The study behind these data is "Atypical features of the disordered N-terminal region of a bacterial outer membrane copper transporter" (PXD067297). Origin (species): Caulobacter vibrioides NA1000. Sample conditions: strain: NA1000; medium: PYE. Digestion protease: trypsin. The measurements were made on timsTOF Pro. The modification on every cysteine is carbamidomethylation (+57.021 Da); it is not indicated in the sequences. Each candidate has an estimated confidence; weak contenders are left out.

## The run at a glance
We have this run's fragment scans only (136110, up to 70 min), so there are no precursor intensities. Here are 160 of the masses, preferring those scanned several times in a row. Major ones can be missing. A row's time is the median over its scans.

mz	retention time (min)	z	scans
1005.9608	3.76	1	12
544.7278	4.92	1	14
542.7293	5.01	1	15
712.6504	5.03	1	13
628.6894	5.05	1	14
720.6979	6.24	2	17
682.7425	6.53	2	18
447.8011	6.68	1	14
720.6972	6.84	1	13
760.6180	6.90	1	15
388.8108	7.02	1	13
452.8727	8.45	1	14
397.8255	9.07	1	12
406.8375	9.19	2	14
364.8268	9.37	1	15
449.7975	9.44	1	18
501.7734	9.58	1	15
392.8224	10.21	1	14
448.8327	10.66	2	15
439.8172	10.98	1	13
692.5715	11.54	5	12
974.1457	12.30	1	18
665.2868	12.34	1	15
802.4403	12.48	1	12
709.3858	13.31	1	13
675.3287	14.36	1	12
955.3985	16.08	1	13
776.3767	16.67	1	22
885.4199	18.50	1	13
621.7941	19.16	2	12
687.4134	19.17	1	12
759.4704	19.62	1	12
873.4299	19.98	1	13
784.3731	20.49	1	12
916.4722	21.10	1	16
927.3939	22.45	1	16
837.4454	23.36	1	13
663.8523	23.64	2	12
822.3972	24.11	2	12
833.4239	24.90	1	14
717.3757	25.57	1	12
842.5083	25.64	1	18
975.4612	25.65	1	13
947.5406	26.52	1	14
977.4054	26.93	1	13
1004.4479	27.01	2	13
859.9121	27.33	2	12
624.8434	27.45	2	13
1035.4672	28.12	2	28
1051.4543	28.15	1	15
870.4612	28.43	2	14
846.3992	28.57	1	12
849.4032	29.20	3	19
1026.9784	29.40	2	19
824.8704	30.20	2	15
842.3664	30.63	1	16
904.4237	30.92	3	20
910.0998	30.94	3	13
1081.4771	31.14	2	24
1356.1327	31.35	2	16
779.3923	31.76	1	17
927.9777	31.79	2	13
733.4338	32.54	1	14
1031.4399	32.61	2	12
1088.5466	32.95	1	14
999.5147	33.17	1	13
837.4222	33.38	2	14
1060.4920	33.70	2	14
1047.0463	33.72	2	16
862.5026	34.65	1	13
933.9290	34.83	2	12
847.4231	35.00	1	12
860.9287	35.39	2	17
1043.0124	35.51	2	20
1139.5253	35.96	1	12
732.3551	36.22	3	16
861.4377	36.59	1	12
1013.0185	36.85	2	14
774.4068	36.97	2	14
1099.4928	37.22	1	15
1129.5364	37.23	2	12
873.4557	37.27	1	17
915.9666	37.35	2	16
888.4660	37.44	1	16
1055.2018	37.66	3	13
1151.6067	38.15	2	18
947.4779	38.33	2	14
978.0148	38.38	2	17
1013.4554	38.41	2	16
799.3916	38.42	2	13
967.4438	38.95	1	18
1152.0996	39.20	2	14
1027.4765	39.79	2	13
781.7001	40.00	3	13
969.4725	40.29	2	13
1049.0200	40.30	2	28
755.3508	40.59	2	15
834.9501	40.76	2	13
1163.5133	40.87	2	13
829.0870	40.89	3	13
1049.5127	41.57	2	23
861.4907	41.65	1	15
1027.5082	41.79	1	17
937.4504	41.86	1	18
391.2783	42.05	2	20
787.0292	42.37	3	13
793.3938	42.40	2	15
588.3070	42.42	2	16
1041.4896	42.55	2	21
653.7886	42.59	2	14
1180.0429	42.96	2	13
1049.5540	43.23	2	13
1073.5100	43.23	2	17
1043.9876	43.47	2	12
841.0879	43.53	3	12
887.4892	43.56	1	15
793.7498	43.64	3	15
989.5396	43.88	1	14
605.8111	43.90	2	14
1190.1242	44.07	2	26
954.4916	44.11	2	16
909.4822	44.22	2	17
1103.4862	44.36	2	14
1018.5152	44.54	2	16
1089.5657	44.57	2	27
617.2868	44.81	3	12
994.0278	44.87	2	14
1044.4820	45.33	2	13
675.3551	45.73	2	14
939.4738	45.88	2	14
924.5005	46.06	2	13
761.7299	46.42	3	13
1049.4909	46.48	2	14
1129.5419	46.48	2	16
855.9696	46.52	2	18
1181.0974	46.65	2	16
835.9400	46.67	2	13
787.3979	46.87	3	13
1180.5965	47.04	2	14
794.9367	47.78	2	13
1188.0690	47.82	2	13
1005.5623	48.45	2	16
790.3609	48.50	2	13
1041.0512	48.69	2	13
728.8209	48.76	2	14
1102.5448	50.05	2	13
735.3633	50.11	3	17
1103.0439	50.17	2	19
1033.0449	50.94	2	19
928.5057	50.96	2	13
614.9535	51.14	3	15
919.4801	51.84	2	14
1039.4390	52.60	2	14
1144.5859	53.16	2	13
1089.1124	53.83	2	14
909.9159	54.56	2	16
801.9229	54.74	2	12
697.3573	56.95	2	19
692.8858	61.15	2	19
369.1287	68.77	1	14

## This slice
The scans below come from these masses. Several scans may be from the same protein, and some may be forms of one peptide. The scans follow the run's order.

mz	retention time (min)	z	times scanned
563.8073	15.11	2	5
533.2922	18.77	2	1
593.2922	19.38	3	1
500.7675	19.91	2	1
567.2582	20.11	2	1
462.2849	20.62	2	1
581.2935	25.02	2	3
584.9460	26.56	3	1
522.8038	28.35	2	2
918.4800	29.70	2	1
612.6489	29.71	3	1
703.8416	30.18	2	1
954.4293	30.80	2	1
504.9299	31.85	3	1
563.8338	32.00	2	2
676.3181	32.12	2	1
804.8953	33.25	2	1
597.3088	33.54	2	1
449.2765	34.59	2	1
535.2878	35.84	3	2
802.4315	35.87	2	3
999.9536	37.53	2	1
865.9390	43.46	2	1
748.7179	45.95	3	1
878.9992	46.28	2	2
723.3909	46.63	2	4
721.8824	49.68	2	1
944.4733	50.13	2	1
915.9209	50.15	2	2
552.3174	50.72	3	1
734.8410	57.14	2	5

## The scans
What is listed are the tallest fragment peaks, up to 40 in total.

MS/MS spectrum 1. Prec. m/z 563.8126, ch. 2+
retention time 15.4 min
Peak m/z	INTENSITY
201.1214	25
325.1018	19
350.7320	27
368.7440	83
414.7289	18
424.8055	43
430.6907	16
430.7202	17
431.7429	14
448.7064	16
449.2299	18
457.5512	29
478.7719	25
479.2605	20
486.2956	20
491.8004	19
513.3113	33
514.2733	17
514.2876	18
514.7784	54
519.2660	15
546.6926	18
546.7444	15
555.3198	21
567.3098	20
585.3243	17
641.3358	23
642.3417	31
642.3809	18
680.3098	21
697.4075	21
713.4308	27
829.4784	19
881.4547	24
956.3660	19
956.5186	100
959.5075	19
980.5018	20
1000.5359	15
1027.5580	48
Candidate peptides: {"VAGADARPIEK": "very strong"}
Protein: FeaR-family transcriptional regulator (CCNA_00750, A0A0H3C670)
Fragment assignments: y7++ at 414.7289, y4+ at 486.2956, y10++ at 514.2733, b7+ at 641.3358, y5+ at 642.3809, y6+ at 713.4308, y9+ at 956.5186, b10+ at 980.5018, y10+ at 1027.5580

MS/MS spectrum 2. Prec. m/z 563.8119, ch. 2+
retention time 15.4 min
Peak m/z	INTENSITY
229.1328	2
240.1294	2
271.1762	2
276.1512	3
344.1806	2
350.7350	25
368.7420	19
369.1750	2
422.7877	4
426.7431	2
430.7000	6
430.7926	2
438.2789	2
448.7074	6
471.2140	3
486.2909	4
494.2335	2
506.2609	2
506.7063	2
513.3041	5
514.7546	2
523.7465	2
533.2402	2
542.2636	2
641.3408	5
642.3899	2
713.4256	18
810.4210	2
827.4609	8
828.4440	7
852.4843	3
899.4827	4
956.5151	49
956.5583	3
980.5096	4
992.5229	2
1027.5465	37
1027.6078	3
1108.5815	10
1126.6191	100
Same precursor as scan 1 and at about the same time. Shared peaks include that scan's b7+, b10+, y4+, y5+, y6+, y9+ and y10+.
Candidate peptides: {"VAGADARPIEK": "very strong"}
Protein: FeaR-family transcriptional regulator (CCNA_00750, A0A0H3C670)
Fragment assignments: y2+ at 276.1512, int ARPI at 438.2789, y4+ at 486.2909, b7+ at 641.3408, y5+ at 642.3899, y6+ at 713.4256, y7+ at 828.4440, y8+ at 899.4827, y9+ at 956.5151, b10+ at 980.5096, y10+ at 1027.5465, precursor+ at 1126.6191

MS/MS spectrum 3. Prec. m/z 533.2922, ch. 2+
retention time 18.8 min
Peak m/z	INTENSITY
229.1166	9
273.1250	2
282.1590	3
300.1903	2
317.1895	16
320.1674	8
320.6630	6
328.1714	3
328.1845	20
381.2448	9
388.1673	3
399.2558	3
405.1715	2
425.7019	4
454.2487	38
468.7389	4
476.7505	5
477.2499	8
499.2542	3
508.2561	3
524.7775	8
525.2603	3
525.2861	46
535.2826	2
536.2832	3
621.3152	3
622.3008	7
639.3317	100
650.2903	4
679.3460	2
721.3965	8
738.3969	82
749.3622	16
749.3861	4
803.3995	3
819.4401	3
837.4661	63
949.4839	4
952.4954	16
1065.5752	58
Candidate peptides: {"LDVVNAHAAR": "very strong"}
Protein: Pseudouridine synthase (CCNA_01915, A0A0H3C9F0)
Fragment assignments: b2+ at 229.1166, a3+ at 300.1903, y3+ at 317.1895, y6++ at 320.1674, b3+ at 328.1845, y4+ at 454.2487, y9++ at 476.7505, y5-NH3+ at 508.2561, precursor-NH3++ at 524.7775, y5+ at 525.2861, y6-NH3+ at 622.3008, y6+ at 639.3317, a7+ at 721.3965, y7+ at 738.3969, b7+ at 749.3861, b8-NH3+ at 803.3995, y8+ at 837.4661, y9+ at 952.4954, precursor+ at 1065.5752

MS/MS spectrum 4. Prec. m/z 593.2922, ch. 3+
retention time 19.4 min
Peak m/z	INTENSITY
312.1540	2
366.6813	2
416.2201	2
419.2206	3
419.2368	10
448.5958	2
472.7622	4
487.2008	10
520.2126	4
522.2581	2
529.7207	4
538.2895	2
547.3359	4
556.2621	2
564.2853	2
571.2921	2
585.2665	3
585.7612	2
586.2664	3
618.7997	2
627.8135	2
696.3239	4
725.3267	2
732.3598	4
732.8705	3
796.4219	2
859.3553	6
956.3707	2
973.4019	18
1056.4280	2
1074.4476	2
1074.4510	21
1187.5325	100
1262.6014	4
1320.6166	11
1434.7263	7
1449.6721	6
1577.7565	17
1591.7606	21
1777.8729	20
Candidate peptides: {"SLKEPIRDDAEAHEPA": "strong"}
Protein: Phosphatidylglycerol--prolipoprotein diacylglyceryl transferase (lgt, B8GZV6)
Fragment assignments: b5-NH3+ at 538.2895, y15+++ at 564.2853, b11++ at 627.8135, y13++ at 725.3267, y12+ at 1320.6166, y13+ at 1449.6721, y14+ at 1577.7565, b14+ at 1591.7606, precursor+ at 1777.8729

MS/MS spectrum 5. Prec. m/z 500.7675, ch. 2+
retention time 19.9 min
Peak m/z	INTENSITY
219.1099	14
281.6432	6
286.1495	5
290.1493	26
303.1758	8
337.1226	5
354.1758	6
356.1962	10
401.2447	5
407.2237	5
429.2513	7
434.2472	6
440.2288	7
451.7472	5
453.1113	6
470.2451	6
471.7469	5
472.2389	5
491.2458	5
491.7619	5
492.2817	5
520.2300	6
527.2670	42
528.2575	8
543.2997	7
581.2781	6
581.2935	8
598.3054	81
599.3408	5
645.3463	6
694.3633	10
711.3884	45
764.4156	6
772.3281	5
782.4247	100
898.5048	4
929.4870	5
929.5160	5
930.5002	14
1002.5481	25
Candidate peptides: {"AFALASHQR": "very strong"}
Protein: 3-ketoacyl-CoA thiolase (CCNA_00820, A0A0H3C6D4)
Fragment assignments: b2+ at 219.1099, y2-NH3+ at 286.1495, b3+ at 290.1493, y2+ at 303.1758, y6++ at 356.1962, y3+ at 440.2288, precursor-H2O++ at 491.7619, y4+ at 527.2670, y5-NH3+ at 581.2781, y5+ at 598.3054, y6-NH3+ at 694.3633, y6+ at 711.3884, y7-H2O+ at 764.4156, y7+ at 782.4247, y8+ at 929.4870

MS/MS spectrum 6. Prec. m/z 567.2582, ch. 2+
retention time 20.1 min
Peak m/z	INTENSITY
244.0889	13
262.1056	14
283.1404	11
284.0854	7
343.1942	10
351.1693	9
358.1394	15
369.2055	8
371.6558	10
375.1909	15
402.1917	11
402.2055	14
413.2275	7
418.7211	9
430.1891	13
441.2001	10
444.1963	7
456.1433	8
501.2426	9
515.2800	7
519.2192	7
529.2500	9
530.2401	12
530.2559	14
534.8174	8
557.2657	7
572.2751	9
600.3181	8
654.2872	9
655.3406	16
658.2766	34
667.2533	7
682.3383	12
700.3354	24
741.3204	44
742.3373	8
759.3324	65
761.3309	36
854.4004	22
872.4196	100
Candidate peptides: {"DGKPMETIQD": "weak"}
Protein: NADH-quinone oxidoreductase subunit N (nuoN, A0A0H3CAW8), if the peptide is right
Fragment assignments: y2-H2O+ at 244.0889, y2+ at 262.1056, b3-H2O+ at 283.1404, b7-NH3++ at 371.6558, y3+ at 375.1909, y9-NH3++ at 501.2426, b5+ at 529.2500, int PMETI at 572.2751, b6+ at 658.2766, int PMETIQ at 700.3354, b7-H2O+ at 741.3204, b7+ at 759.3324, b8-H2O+ at 854.4004, b8+ at 872.4196

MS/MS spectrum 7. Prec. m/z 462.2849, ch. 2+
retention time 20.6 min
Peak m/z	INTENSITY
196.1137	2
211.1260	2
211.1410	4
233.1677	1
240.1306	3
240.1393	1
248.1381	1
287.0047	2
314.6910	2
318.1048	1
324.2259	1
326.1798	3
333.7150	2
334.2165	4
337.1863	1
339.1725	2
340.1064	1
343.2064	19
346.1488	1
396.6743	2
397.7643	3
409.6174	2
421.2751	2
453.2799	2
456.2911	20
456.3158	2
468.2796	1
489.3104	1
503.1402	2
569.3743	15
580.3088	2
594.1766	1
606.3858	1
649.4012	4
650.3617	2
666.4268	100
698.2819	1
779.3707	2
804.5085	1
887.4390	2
Candidate peptides: {"EKPLLPAR": "very strong"}
Protein: Pseudouridine synthase (CCNA_01915, A0A0H3C9F0)
Fragment assignments: int PL at 211.1410, b2-H2O+ at 240.1306, int PLL at 324.2259, y3-NH3+ at 326.1798, y6++ at 333.7150, b3-H2O+ at 337.1863, y3+ at 343.2064, y7++ at 397.7643, precursor-H2O++ at 453.2799, y4+ at 456.2911, b4+ at 468.2796, y5+ at 569.3743, y6-NH3+ at 649.4012, y6+ at 666.4268

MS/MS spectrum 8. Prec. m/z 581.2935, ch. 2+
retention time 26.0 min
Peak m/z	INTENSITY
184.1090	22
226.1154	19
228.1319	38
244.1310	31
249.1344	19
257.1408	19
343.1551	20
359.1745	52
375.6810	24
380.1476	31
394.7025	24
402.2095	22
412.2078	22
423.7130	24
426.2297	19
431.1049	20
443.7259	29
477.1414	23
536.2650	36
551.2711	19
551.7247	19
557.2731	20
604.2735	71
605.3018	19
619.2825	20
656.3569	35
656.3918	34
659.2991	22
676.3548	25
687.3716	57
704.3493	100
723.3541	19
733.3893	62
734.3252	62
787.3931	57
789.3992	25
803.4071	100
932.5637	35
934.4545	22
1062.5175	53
Candidate peptides: {"VGAMVVVDDKE": "very strong"}
Protein: CBS domain containing protein (CCNA_02709, A0A0H3CBA0)
Fragment assignments: b3+ at 228.1319, b4+ at 359.1745, y7++ at 402.2095, b7+ at 656.3918, y6+ at 704.3493, y7+ at 803.4071, y8+ at 934.4545, y10+ at 1062.5175

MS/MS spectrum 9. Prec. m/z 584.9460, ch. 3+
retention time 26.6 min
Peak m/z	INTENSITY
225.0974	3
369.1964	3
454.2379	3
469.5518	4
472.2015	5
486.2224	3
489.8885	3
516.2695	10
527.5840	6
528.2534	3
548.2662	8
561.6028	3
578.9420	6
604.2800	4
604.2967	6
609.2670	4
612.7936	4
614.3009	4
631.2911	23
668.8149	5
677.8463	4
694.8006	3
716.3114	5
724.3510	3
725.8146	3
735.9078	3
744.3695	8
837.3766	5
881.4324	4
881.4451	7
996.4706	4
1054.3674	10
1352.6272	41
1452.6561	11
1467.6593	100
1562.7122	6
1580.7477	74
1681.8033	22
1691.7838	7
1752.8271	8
Candidate peptides: {"ATLDEQVDHIDFHGR": "very strong"}
Protein: FeaR-family transcriptional regulator (CCNA_00750, A0A0H3C670)
Fragment assignments: y3+ at 369.1964, int DEQV at 472.2015, y12+++ at 489.8885, y4+ at 516.2695, y13+++ at 527.5840, y9++ at 548.2662, precursor-H2O+++ at 578.9420, y5+ at 631.2911, y12-NH3++ at 725.8146, y6+ at 744.3695, y7+ at 881.4324, y8+ at 996.4706, y11+ at 1352.6272, y12+ at 1467.6593, y13-H2O+ at 1562.7122, y13+ at 1580.7477, y14+ at 1681.8033, precursor+ at 1752.8271

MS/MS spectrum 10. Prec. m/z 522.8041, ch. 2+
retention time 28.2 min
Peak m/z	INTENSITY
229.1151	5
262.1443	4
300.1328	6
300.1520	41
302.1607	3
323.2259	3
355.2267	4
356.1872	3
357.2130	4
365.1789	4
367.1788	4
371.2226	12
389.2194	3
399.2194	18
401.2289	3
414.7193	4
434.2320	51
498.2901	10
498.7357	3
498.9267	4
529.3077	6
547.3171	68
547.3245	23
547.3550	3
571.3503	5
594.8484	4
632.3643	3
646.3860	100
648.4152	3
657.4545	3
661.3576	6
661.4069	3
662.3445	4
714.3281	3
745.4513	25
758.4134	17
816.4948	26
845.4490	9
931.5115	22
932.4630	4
Candidate peptides: {"LDAVVITASR": "very strong"}
Protein: TonB-dependent receptor SucA (CCNA_01194, A0A0H3C7C3)
Fragment assignments: b2+ at 229.1151, y2+ at 262.1443, b3+ at 300.1520, b4+ at 399.2194, y4+ at 434.2320, b5+ at 498.2901, y5-H2O+ at 529.3077, y5+ at 547.3171, y6+ at 646.3860, y7+ at 745.4513, y8+ at 816.4948, y9+ at 931.5115

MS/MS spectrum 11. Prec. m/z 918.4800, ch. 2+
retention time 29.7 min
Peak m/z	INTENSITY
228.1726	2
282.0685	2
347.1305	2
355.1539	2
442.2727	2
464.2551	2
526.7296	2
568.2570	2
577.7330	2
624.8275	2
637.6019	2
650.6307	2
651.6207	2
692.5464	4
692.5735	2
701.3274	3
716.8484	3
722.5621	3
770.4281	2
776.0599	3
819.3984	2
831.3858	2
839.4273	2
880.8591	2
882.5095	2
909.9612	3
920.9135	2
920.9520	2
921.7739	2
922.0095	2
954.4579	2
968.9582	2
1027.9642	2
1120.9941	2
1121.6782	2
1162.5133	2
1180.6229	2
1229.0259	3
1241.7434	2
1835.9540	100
Candidate peptides: {"VKGDNAALLDVYNSAGTK": "weak"}
Protein: TonB-dependent receptor SucA (CCNA_01194, A0A0H3C7C3), if the peptide is right
Fragment assignments: b2+ at 228.1726, y8+ at 839.4273, b9+ at 882.5095, precursor-NH3++ at 909.9612, y9+ at 954.4579, y11+ at 1180.6229, precursor+ at 1835.9540

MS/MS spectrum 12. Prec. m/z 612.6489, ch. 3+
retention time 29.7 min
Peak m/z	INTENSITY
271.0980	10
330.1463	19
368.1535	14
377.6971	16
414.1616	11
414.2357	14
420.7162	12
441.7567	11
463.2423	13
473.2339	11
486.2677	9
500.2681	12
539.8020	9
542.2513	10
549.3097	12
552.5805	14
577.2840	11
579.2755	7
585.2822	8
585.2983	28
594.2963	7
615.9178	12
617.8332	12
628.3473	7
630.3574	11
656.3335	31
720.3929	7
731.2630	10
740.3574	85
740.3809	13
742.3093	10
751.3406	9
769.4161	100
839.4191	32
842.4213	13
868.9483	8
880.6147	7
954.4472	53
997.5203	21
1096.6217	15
Candidate peptides: {"VKGDNAALLDVYNSAGTK": "very strong"}
Protein: TonB-dependent receptor SucA (CCNA_01194, A0A0H3C7C3)
Fragment assignments: b9++ at 441.7567, y5+ at 463.2423, b11-H2O++ at 539.8020, y6+ at 577.2840, b6+ at 585.2983, b7+ at 656.3335, y7+ at 740.3574, b8+ at 769.4161, y8+ at 839.4191, y17++ at 868.9483, y9+ at 954.4472, b10+ at 997.5203

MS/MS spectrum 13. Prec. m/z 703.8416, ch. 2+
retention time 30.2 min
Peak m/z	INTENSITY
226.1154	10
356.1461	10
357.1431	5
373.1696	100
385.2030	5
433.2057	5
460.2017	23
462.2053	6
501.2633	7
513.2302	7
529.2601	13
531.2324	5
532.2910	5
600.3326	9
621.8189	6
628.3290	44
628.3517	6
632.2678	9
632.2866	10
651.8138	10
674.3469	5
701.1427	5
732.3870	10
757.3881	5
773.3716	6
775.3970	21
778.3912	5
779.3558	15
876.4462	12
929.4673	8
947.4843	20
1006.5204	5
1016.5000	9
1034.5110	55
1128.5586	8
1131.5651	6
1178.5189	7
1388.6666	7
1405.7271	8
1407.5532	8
Candidate peptides: {"DKGDLVFTASPQE": "very strong"}
Protein: CBS domain containing protein (CCNA_02709, A0A0H3CBA0)
Fragment assignments: b2-H2O+ at 226.1154, y3-NH3+ at 356.1461, y3+ at 373.1696, y4+ at 460.2017, a5+ at 501.2633, y5-H2O+ at 513.2302, b5+ at 529.2601, a6+ at 600.3326, b6+ at 628.3290, y6+ at 632.2866, b7-H2O+ at 757.3881, b7+ at 775.3970, y7+ at 779.3558, b8+ at 876.4462, b9-H2O+ at 929.4673, b9+ at 947.4843, a10+ at 1006.5204, b10-H2O+ at 1016.5000, b10+ at 1034.5110, b11+ at 1131.5651

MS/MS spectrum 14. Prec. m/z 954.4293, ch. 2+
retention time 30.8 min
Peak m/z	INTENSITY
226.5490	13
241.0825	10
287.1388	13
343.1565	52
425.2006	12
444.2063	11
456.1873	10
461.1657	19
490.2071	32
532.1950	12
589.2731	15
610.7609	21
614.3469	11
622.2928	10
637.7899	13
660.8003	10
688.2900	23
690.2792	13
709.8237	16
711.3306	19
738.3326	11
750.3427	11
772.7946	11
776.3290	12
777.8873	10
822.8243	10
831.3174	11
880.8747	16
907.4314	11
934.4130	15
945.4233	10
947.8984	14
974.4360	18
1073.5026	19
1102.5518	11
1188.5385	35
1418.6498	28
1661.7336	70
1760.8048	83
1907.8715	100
Candidate peptides: {"ADGTVSKEDAVDMVDQVE": "strong"}
Protein: TonB-dependent receptor SucA (CCNA_01194, A0A0H3C7C3)
Fragment assignments: int VDQ at 343.1565, b5+ at 444.2063, int DMVD at 461.1657, y4+ at 490.2071, y5+ at 589.2731, b14++ at 709.8237, y8+ at 934.4130, precursor-H2O++ at 945.4233, b10+ at 974.4360, b11+ at 1073.5026, b12+ at 1188.5385, b14+ at 1418.6498, b16+ at 1661.7336, b17+ at 1760.8048

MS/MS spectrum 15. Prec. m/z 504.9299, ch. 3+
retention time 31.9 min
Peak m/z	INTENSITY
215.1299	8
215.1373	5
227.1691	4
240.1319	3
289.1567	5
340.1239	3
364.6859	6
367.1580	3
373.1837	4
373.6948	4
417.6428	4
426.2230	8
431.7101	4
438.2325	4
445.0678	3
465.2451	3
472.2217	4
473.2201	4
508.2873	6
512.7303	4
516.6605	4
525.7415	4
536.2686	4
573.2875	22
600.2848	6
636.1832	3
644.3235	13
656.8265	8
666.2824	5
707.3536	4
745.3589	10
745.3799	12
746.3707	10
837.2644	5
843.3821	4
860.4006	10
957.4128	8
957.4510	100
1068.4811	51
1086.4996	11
Candidate peptides: {"VTLLEPDTAFHNR": "very strong"}
Protein: FeaR-family transcriptional regulator (CCNA_00750, A0A0H3C670)
Fragment assignments: int TL at 215.1373, y2+ at 289.1567, y6++ at 373.1837, y3+ at 426.2230, y4+ at 573.2875, y10++ at 600.2848, y5+ at 644.3235, y11++ at 656.8265, y12++ at 707.3536, y6+ at 745.3799, y7-NH3+ at 843.3821, y7+ at 860.4006, y8+ at 957.4510, y9-H2O+ at 1068.4811, y9+ at 1086.4996

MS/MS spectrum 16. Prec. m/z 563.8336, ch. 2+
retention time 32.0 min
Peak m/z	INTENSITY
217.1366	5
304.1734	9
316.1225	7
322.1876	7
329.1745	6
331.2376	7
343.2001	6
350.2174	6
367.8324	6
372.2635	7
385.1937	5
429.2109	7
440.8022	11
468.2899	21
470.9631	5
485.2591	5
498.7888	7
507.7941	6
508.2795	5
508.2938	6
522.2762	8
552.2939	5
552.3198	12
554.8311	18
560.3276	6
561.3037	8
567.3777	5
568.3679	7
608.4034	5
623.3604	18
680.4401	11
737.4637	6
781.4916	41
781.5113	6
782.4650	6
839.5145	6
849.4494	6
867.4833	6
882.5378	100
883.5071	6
Candidate peptides: {"LMTTLVHALK": "very strong"}
Protein: 3-ketoacyl-CoA thiolase (CCNA_00820, A0A0H3C6D4)
Fragment assignments: a2+ at 217.1366, int HAL at 322.1876, y3+ at 331.2376, int LVH at 350.2174, b4-H2O+ at 429.2109, y4+ at 468.2899, y9-NH3++ at 498.7888, precursor-H2O++ at 554.8311, y6+ at 680.4401, y7+ at 781.4916, b8-H2O+ at 849.4494, b8+ at 867.4833, y8+ at 882.5378

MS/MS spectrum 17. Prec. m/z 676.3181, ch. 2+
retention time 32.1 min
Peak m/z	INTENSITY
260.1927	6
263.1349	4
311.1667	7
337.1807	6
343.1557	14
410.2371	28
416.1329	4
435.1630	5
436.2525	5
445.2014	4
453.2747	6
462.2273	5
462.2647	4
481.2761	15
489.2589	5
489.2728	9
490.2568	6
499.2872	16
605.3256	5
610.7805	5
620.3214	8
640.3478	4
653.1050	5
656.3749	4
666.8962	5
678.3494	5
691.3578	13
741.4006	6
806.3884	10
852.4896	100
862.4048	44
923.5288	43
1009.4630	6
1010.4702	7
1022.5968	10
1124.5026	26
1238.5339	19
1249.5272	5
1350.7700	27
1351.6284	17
Candidate peptides: {"INDFGNAMNDLK": "very strong"}
Protein: TonB-dependent receptor SucA (CCNA_01194, A0A0H3C7C3)
Fragment assignments: y2+ at 260.1927, b3+ at 343.1557, y4+ at 489.2728, y11-H2O++ at 610.7805, y6+ at 691.3578, y8+ at 862.4048, y9+ at 1009.4630, y9+ isotope at 1010.4702, y10+ at 1124.5026, y11+ at 1238.5339, precursor+ at 1351.6284

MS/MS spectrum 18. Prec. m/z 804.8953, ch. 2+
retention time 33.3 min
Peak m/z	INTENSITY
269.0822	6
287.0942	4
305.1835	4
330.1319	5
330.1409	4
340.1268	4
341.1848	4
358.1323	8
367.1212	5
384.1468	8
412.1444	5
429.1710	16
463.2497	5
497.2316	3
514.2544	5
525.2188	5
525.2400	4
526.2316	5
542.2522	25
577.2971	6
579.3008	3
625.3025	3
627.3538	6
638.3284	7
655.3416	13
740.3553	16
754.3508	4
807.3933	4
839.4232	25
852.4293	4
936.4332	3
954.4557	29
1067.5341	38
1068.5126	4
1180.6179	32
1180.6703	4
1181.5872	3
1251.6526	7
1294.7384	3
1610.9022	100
Compared with scan 12, this peptide measures about 227.15 Da lighter. The peaks in common include that scan's y5+, y6+, y7+, y8+ and y9+.
Candidate peptides: {"GDNAALLDVYNSAGTK": "very strong"}
Protein: TonB-dependent receptor SucA (CCNA_01194, A0A0H3C7C3)
Fragment assignments: b3+ at 287.0942, y3+ at 305.1835, a4+ at 330.1409, b4-H2O+ at 340.1268, b4+ at 358.1323, b5-NH3+ at 412.1444, b5+ at 429.1710, y5+ at 463.2497, b6+ at 542.2522, y6+ at 577.2971, b7+ at 655.3416, y7+ at 740.3553, y8+ at 839.4232, y9-H2O+ at 936.4332, y9+ at 954.4557, y10+ at 1067.5341, y11+ at 1180.6179, y12+ at 1251.6526

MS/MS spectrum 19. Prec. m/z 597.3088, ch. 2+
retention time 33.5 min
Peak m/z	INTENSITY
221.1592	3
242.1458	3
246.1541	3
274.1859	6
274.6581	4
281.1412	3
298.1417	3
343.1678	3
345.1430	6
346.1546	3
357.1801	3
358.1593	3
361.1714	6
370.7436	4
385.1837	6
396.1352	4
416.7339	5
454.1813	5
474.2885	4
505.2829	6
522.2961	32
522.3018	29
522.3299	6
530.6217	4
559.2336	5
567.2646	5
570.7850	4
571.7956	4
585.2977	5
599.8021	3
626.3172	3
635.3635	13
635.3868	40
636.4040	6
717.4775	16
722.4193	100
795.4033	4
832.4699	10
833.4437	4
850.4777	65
Candidate peptides: {"DDLQSIYLAR": "very strong"}
Protein: TonB-dependent receptor SucA (CCNA_01194, A0A0H3C7C3)
Fragment assignments: y2+ at 246.1541, y7-H2O++ at 416.7339, y4+ at 522.3018, b5+ at 559.2336, y5+ at 635.3868, y6+ at 722.4193, y7-H2O+ at 832.4699, y7-NH3+ at 833.4437, y7+ at 850.4777

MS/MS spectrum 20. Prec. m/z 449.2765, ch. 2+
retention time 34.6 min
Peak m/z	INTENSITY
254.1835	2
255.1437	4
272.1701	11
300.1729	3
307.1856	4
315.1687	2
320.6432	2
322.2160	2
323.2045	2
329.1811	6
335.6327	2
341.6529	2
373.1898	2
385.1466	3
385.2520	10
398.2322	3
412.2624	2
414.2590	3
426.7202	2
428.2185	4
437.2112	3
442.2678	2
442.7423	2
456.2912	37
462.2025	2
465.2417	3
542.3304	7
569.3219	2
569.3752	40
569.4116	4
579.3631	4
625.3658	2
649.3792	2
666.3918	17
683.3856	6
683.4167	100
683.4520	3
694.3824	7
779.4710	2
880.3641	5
Candidate peptides: {"TLNLAIPR": "very strong"}
Protein: FeaR-family transcriptional regulator (CCNA_00750, A0A0H3C670)
Fragment assignments: y2-NH3+ at 255.1437, y2+ at 272.1701, b3+ at 329.1811, y3+ at 385.2520, b4+ at 442.2678, y4+ at 456.2912, y5+ at 569.3752, y6-NH3+ at 666.3918, y6+ at 683.4167, y7-NH3+ at 779.4710

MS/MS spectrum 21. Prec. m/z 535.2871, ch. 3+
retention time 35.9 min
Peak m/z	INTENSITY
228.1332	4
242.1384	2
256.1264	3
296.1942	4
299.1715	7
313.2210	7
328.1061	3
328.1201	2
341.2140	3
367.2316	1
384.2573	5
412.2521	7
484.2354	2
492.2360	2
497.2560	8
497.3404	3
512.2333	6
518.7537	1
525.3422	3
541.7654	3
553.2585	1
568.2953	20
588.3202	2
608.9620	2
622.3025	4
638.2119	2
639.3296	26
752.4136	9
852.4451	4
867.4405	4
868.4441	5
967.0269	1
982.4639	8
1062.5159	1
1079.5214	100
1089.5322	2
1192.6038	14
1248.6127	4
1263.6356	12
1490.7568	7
Candidate peptides: {"IGGIALPDDLAAGQHR": "very strong"}
Protein: Pseudouridine synthase (CCNA_01915, A0A0H3C9F0)
Fragment assignments: b3+ at 228.1332, int GGIA at 299.1715, a4+ at 313.2210, b4+ at 341.2140, a5+ at 384.2573, b5+ at 412.2521, y4+ at 497.2560, a6+ at 497.3404, int PDDLA at 512.2333, b6+ at 525.3422, y5+ at 568.2953, y6-NH3+ at 622.3025, y6+ at 639.3296, y7+ at 752.4136, b9+ at 852.4451, y8+ at 867.4405, y9+ at 982.4639, y10+ at 1079.5214, y11+ at 1192.6038, y12+ at 1263.6356, y15+ at 1490.7568

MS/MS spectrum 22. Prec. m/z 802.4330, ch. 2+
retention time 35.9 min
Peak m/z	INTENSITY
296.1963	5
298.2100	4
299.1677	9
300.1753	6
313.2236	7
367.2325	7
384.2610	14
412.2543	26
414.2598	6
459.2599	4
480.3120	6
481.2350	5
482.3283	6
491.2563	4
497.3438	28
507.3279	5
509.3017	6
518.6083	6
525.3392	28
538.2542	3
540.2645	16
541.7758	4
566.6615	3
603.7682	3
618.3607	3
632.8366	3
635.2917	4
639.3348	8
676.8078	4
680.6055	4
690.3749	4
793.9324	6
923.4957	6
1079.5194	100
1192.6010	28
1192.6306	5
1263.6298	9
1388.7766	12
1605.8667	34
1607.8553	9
The same neutral mass as scan 21, in a different charge state and at about the same time. The peaks in common include that scan's b5+, b6+, y6+, y10+, y11+ and y12+.
Candidate peptides: {"IGGIALPDDLAAGQHR": "strong"}
Protein: Pseudouridine synthase (CCNA_01915, A0A0H3C9F0)
Fragment assignments: int IAL at 298.2100, a5+ at 384.2610, b5+ at 412.2543, a6+ at 497.3438, b6-H2O+ at 507.3279, b6+ at 525.3392, y10++ at 540.2645, y6+ at 639.3348, y10+ at 1079.5194, y11+ at 1192.6010, y12+ at 1263.6298

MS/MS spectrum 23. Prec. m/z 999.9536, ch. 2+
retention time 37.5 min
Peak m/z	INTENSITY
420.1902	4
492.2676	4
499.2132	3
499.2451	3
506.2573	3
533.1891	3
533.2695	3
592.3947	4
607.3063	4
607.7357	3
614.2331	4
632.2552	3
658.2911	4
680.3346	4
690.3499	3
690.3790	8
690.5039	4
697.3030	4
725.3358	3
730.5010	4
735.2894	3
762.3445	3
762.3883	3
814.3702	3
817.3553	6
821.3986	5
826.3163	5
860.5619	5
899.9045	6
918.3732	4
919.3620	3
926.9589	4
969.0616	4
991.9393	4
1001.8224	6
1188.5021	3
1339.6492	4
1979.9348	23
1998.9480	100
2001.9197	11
Candidate peptides: {"VTGSN(deam)GDPDIGSFAGYDIGR": "weak"}
Protein: TonB-dependent receptor SucA (CCNA_01194, A0A0H3C7C3), if the peptide is right
Fragment assignments: b6-H2O+ at 499.2132, b7-H2O+ at 614.2331, b7+ at 632.2552, y6+ at 680.3346, b9-H2O+ at 826.3163, y18++ at 899.9045

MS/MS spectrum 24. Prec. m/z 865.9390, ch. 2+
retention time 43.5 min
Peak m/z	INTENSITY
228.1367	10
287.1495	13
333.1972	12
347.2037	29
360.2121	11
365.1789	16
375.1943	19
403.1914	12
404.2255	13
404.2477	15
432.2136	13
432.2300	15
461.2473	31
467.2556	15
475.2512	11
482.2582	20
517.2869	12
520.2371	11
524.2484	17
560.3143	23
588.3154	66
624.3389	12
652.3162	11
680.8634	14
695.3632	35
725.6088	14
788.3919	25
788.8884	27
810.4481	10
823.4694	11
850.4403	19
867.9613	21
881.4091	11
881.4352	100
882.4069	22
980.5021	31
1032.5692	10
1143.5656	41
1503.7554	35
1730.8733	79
Candidate peptides: {"GVAFGGVYVADAAATYAK": "strong"}
Protein: NADH-quinone oxidoreductase subunit N (nuoN, A0A0H3CAW8)
Fragment assignments: b3+ at 228.1367, a5+ at 404.2255, y9-H2O++ at 432.2136, b5+ at 432.2300, y4+ at 482.2582, a7+ at 560.3143, b7+ at 588.3154, y6+ at 624.3389, y7+ at 695.3632, b9+ at 850.4403, y9+ at 881.4352, y10+ at 980.5021, y11+ at 1143.5656, y15+ at 1503.7554, precursor+ at 1730.8733

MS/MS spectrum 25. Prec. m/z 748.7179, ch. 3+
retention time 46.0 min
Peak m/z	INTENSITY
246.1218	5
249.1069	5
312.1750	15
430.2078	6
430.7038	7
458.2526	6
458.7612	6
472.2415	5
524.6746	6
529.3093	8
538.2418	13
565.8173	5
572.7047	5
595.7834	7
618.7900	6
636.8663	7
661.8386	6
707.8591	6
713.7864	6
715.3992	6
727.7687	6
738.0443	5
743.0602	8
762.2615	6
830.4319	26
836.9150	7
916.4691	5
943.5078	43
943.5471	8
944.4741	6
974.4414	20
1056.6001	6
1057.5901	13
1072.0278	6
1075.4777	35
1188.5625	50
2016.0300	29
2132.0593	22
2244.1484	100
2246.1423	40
Candidate peptides: {"LDKDTSGLILITDDGDFLHR": "very strong"}
Protein: Pseudouridine synthase (CCNA_01915, A0A0H3C9F0)
Fragment assignments: y2+ at 312.1750, y7++ at 430.2078, b4+ at 472.2415, y9++ at 538.2418, y12++ at 707.8591, precursor-NH3+++ at 743.0602, b8+ at 830.4319, b16++ at 836.9150, b9+ at 943.5078, y17++ at 944.4741, y8+ at 974.4414, b10+ at 1056.6001, y9+ at 1075.4777, y10+ at 1188.5625, y18+ at 2016.0300, precursor+ at 2244.1484

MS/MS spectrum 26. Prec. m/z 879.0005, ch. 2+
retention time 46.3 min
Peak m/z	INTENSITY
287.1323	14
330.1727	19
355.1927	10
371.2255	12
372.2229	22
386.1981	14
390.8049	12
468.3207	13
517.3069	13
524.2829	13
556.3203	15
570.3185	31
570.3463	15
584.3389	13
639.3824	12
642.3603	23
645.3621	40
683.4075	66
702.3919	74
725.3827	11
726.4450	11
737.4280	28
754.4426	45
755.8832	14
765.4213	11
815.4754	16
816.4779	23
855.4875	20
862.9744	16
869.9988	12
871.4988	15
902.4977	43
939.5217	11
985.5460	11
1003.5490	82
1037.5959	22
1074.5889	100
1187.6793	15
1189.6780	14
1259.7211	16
Candidate peptides: {"VLSAQALATSIGGAGATLR": "very strong"}
Protein: TonB-dependent receptor SucA (CCNA_01194, A0A0H3C7C3)
Fragment assignments: int SAQ at 287.1323, b4+ at 371.2255, y3-NH3+ at 372.2229, y5+ at 517.3069, b6+ at 570.3185, y6-H2O+ at 570.3463, y7+ at 645.3621, b7+ at 683.4075, y8+ at 702.3919, a8+ at 726.4450, b8-NH3+ at 737.4280, b8+ at 754.4426, y9+ at 815.4754, b9+ at 855.4875, precursor-H2O++ at 869.9988, y10+ at 902.4977, y11-H2O+ at 985.5460, y11+ at 1003.5490, b11-H2O+ at 1037.5959, y12+ at 1074.5889, y13+ at 1187.6793

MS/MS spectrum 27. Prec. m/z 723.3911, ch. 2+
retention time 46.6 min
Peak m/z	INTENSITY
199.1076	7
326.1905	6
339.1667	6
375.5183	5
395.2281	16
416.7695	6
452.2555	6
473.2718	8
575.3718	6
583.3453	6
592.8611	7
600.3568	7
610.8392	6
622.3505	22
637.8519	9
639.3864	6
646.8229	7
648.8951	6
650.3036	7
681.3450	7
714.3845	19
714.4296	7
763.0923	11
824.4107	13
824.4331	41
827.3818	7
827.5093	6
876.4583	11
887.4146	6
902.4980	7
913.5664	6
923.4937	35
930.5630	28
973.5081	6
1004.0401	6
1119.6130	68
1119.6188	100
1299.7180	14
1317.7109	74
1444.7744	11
Candidate peptides: {"GAPTPVVGFFSAAPK": "strong"}
Protein: NADH-quinone oxidoreductase subunit N (nuoN, A0A0H3CAW8)
Fragment assignments: int PT at 199.1076, int PTPV at 395.2281, y5+ at 473.2718, y12++ at 610.8392, b7+ at 622.3505, precursor-H2O++ at 714.3845, y8+ at 824.4331, y9+ at 923.4937, b10+ at 973.5081, y11+ at 1119.6188, y13-H2O+ at 1299.7180, y13+ at 1317.7109

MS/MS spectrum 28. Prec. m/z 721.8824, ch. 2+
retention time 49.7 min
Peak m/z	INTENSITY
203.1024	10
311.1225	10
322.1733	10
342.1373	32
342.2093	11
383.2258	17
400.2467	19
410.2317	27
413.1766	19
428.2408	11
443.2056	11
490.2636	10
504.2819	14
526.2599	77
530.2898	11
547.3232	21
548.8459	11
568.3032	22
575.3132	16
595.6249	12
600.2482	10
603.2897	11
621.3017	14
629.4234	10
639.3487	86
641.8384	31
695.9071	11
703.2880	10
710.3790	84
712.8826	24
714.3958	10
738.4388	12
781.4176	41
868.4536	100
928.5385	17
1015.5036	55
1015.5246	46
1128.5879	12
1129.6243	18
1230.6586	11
Candidate peptides: {"AAATLFSAAILAHGE": "very strong"}
Protein: FeaR-family transcriptional regulator (CCNA_00750, A0A0H3C670)
Fragment assignments: y3+ at 342.1373, b5-H2O+ at 410.2317, y4+ at 413.1766, y5+ at 526.2599, a6+ at 547.3232, b6+ at 575.3132, y6+ at 639.3487, y13-H2O++ at 641.8384, y7+ at 710.3790, precursor-H2O++ at 712.8826, y8+ at 781.4176, y9+ at 868.4536, y10+ at 1015.5246, y11+ at 1128.5879

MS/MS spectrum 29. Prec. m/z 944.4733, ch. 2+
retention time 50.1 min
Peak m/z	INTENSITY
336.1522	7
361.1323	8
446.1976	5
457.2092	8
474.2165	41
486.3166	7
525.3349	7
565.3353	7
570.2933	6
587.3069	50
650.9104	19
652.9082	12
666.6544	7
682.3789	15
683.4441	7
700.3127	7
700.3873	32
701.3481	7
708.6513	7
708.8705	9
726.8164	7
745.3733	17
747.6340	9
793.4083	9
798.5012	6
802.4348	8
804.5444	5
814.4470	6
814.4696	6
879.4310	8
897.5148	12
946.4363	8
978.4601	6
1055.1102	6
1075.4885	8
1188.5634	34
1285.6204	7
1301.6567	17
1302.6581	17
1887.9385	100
Against scan 25, the neutral mass is about 356.20 Da lighter. Recurring here: scan 25's y9+ and y10+. Moved by the same mass: scan 25's b9+ to 587.3069 (b6+ here), b10+ to 700.3873 (b7+ here).
Candidate peptides: {"DTSGLILITDDGDFLHR": "strong"}
Protein: Pseudouridine synthase (CCNA_01915, A0A0H3C9F0)
Fragment assignments: b4+ at 361.1323, b5+ at 474.2165, b6+ at 587.3069, b7-H2O+ at 682.3789, b7+ at 700.3873, y9+ at 1075.4885, y10+ at 1188.5634, y11+ at 1301.6567, y11+ isotope at 1302.6581, precursor+ at 1887.9385

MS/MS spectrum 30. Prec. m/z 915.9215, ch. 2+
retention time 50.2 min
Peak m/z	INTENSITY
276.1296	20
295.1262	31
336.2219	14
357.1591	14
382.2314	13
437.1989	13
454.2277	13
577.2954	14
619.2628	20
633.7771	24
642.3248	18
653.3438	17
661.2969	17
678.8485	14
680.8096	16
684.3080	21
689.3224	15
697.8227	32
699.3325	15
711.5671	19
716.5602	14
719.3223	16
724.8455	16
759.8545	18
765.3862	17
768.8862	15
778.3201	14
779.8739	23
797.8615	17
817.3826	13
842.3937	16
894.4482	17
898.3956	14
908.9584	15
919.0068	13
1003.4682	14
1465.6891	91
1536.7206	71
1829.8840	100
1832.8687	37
Candidate peptides: {"LVDMSRPFDMTTAAFE": "weak"}
Protein: FeaR-family transcriptional regulator (CCNA_00750, A0A0H3C670), if the peptide is right
Fragment assignments: y2+ at 295.1262, y4+ at 437.1989, b12-NH3++ at 689.3224, b12++ at 697.8227, b13-NH3++ at 724.8455, b14-H2O++ at 759.8545, b15++ at 842.3937, b13+ at 1465.6891, b14+ at 1536.7206

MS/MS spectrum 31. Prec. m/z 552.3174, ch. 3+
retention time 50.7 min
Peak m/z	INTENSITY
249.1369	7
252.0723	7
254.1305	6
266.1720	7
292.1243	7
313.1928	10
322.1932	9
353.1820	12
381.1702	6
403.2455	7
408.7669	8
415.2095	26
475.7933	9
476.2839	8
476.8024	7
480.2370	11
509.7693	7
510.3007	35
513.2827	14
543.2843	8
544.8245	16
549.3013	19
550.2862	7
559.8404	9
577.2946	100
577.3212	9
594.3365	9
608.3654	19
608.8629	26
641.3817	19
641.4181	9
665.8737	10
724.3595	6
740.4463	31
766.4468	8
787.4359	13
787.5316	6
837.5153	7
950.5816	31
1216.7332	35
Candidate peptides: {"GAPVDPPAPLVLIMHK": "strong"}
Protein: Pseudouridine synthase (CCNA_01915, A0A0H3C9F0)
Fragment assignments: y3+ at 415.2095, y8++ at 475.7933, int PPAPL at 476.2839, y10++ at 559.8404, int PVDPPA at 577.2946, y11++ at 608.3654, y11++ isotope at 608.8629, y5+ at 641.3817, y12++ at 665.8737, y6+ at 740.4463, y8+ at 950.5816

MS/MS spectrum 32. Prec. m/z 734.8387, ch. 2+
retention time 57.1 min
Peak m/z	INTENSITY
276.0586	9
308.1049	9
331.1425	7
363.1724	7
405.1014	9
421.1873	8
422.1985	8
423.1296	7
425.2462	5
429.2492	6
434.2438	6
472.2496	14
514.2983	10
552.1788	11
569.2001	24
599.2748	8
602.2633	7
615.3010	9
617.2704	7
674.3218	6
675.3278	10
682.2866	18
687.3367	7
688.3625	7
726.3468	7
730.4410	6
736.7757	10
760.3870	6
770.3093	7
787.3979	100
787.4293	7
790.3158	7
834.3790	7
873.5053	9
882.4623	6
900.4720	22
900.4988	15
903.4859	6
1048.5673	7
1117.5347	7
Candidate peptides: {"VTDGPFGIIFCNE": "moderate"}
Protein: Phosphatidylglycerol--prolipoprotein diacylglyceryl transferase (lgt, B8GZV6), if the peptide is right
Fragment assignments: int FC at 308.1049, y3-NH3+ at 405.1014, int IFC at 421.1873, y4-NH3+ at 552.1788, y4+ at 569.2001, b6-H2O+ at 599.2748, b7+ at 674.3218, y5+ at 682.2866, b8+ at 787.3979, y7-H2O+ at 834.3790, b9-H2O+ at 882.4623, b9+ at 900.4720

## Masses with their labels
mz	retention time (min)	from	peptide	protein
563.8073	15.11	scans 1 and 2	VAGADARPIEK	FeaR-family transcriptional regulator (A0A0H3C670)
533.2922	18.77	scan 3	LDVVNAHAAR	Pseudouridine synthase (A0A0H3C9F0)
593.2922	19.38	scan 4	SLKEPIRDDAEAHEPA	lgt
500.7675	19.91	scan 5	AFALASHQR	3-ketoacyl-CoA thiolase (A0A0H3C6D4)
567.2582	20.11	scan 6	DGKPMETIQD (uncertain)	nuoN, if the peptide is right
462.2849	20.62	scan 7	EKPLLPAR	Pseudouridine synthase (A0A0H3C9F0)
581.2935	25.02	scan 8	VGAMVVVDDKE	CBS domain containing protein (A0A0H3CBA0)
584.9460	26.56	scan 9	ATLDEQVDHIDFHGR	FeaR-family transcriptional regulator (A0A0H3C670)
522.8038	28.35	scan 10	LDAVVITASR	TonB-dependent receptor SucA (A0A0H3C7C3)
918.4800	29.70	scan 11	VKGDNAALLDVYNSAGTK (uncertain)	TonB-dependent receptor SucA (A0A0H3C7C3), if the peptide is right
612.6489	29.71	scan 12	VKGDNAALLDVYNSAGTK	TonB-dependent receptor SucA (A0A0H3C7C3)
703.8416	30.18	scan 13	DKGDLVFTASPQE	CBS domain containing protein (A0A0H3CBA0)
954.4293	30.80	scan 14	ADGTVSKEDAVDMVDQVE	TonB-dependent receptor SucA (A0A0H3C7C3)
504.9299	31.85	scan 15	VTLLEPDTAFHNR	FeaR-family transcriptional regulator (A0A0H3C670)
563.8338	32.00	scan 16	LMTTLVHALK	3-ketoacyl-CoA thiolase (A0A0H3C6D4)
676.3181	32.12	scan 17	INDFGNAMNDLK	TonB-dependent receptor SucA (A0A0H3C7C3)
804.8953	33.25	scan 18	GDNAALLDVYNSAGTK	TonB-dependent receptor SucA (A0A0H3C7C3)
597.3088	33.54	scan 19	DDLQSIYLAR	TonB-dependent receptor SucA (A0A0H3C7C3)
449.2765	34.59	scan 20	TLNLAIPR	FeaR-family transcriptional regulator (A0A0H3C670)
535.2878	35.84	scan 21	IGGIALPDDLAAGQHR	Pseudouridine synthase (A0A0H3C9F0)
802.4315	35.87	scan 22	IGGIALPDDLAAGQHR	Pseudouridine synthase (A0A0H3C9F0)
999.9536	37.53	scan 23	VTGSN(deam)GDPDIGSFAGYDIGR (uncertain)	TonB-dependent receptor SucA (A0A0H3C7C3), if the peptide is right
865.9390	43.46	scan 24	GVAFGGVYVADAAATYAK	nuoN
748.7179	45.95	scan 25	LDKDTSGLILITDDGDFLHR	Pseudouridine synthase (A0A0H3C9F0)
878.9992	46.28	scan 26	VLSAQALATSIGGAGATLR	TonB-dependent receptor SucA (A0A0H3C7C3)
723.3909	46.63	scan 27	GAPTPVVGFFSAAPK	nuoN
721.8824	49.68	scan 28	AAATLFSAAILAHGE	FeaR-family transcriptional regulator (A0A0H3C670)
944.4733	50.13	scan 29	DTSGLILITDDGDFLHR	Pseudouridine synthase (A0A0H3C9F0)
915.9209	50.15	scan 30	LVDMSRPFDMTTAAFE (uncertain)	FeaR-family transcriptional regulator (A0A0H3C670), if the peptide is right
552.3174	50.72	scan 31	GAPVDPPAPLVLIMHK	Pseudouridine synthase (A0A0H3C9F0)
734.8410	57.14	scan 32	VTDGPFGIIFCNE (uncertain)	lgt, if the peptide is right

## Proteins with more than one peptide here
- Scans 1, 2, 9, 15, 20 and 28: 5 peptides of FeaR-family transcriptional regulator (CCNA_00750, A0A0H3C670). These scans cover residues 35-47, 128-150 and 187-212 of its 342 residues. Scan 30 may belong here too.
- Scans 3, 7, 21, 22, 25, 29 and 31: 6 peptides of Pseudouridine synthase (CCNA_01915, A0A0H3C9F0). These scans cover residues 61-76, 112-131, 170-187 and 217-232 of its 246 residues.
- Scans 5 and 16: 2 peptides of 3-ketoacyl-CoA thiolase (CCNA_00820, A0A0H3C6D4). These scans cover residues 175-183 and 355-364 of its 390 residues.
- Scans 8 and 13: 2 peptides of CBS domain containing protein (CCNA_02709, A0A0H3CBA0). These scans cover residues 9-21 and 35-45 of its 143 residues.
- Scans 10, 12, 14, 17, 18, 19 and 26: 7 peptides of TonB-dependent receptor SucA (CCNA_01194, A0A0H3C7C3). These scans cover residues 38-47, 286-295, 355-373, 406-417, 455-472 and 610-627 of its 817 residues. Scans 11 and 23 may belong here too.
- Scans 24 and 27: 2 peptides of NADH-quinone oxidoreductase subunit N (nuoN, A0A0H3CAW8). These scans cover residues 63-80 and 236-250 of its 486 residues. Scan 6 may belong here too.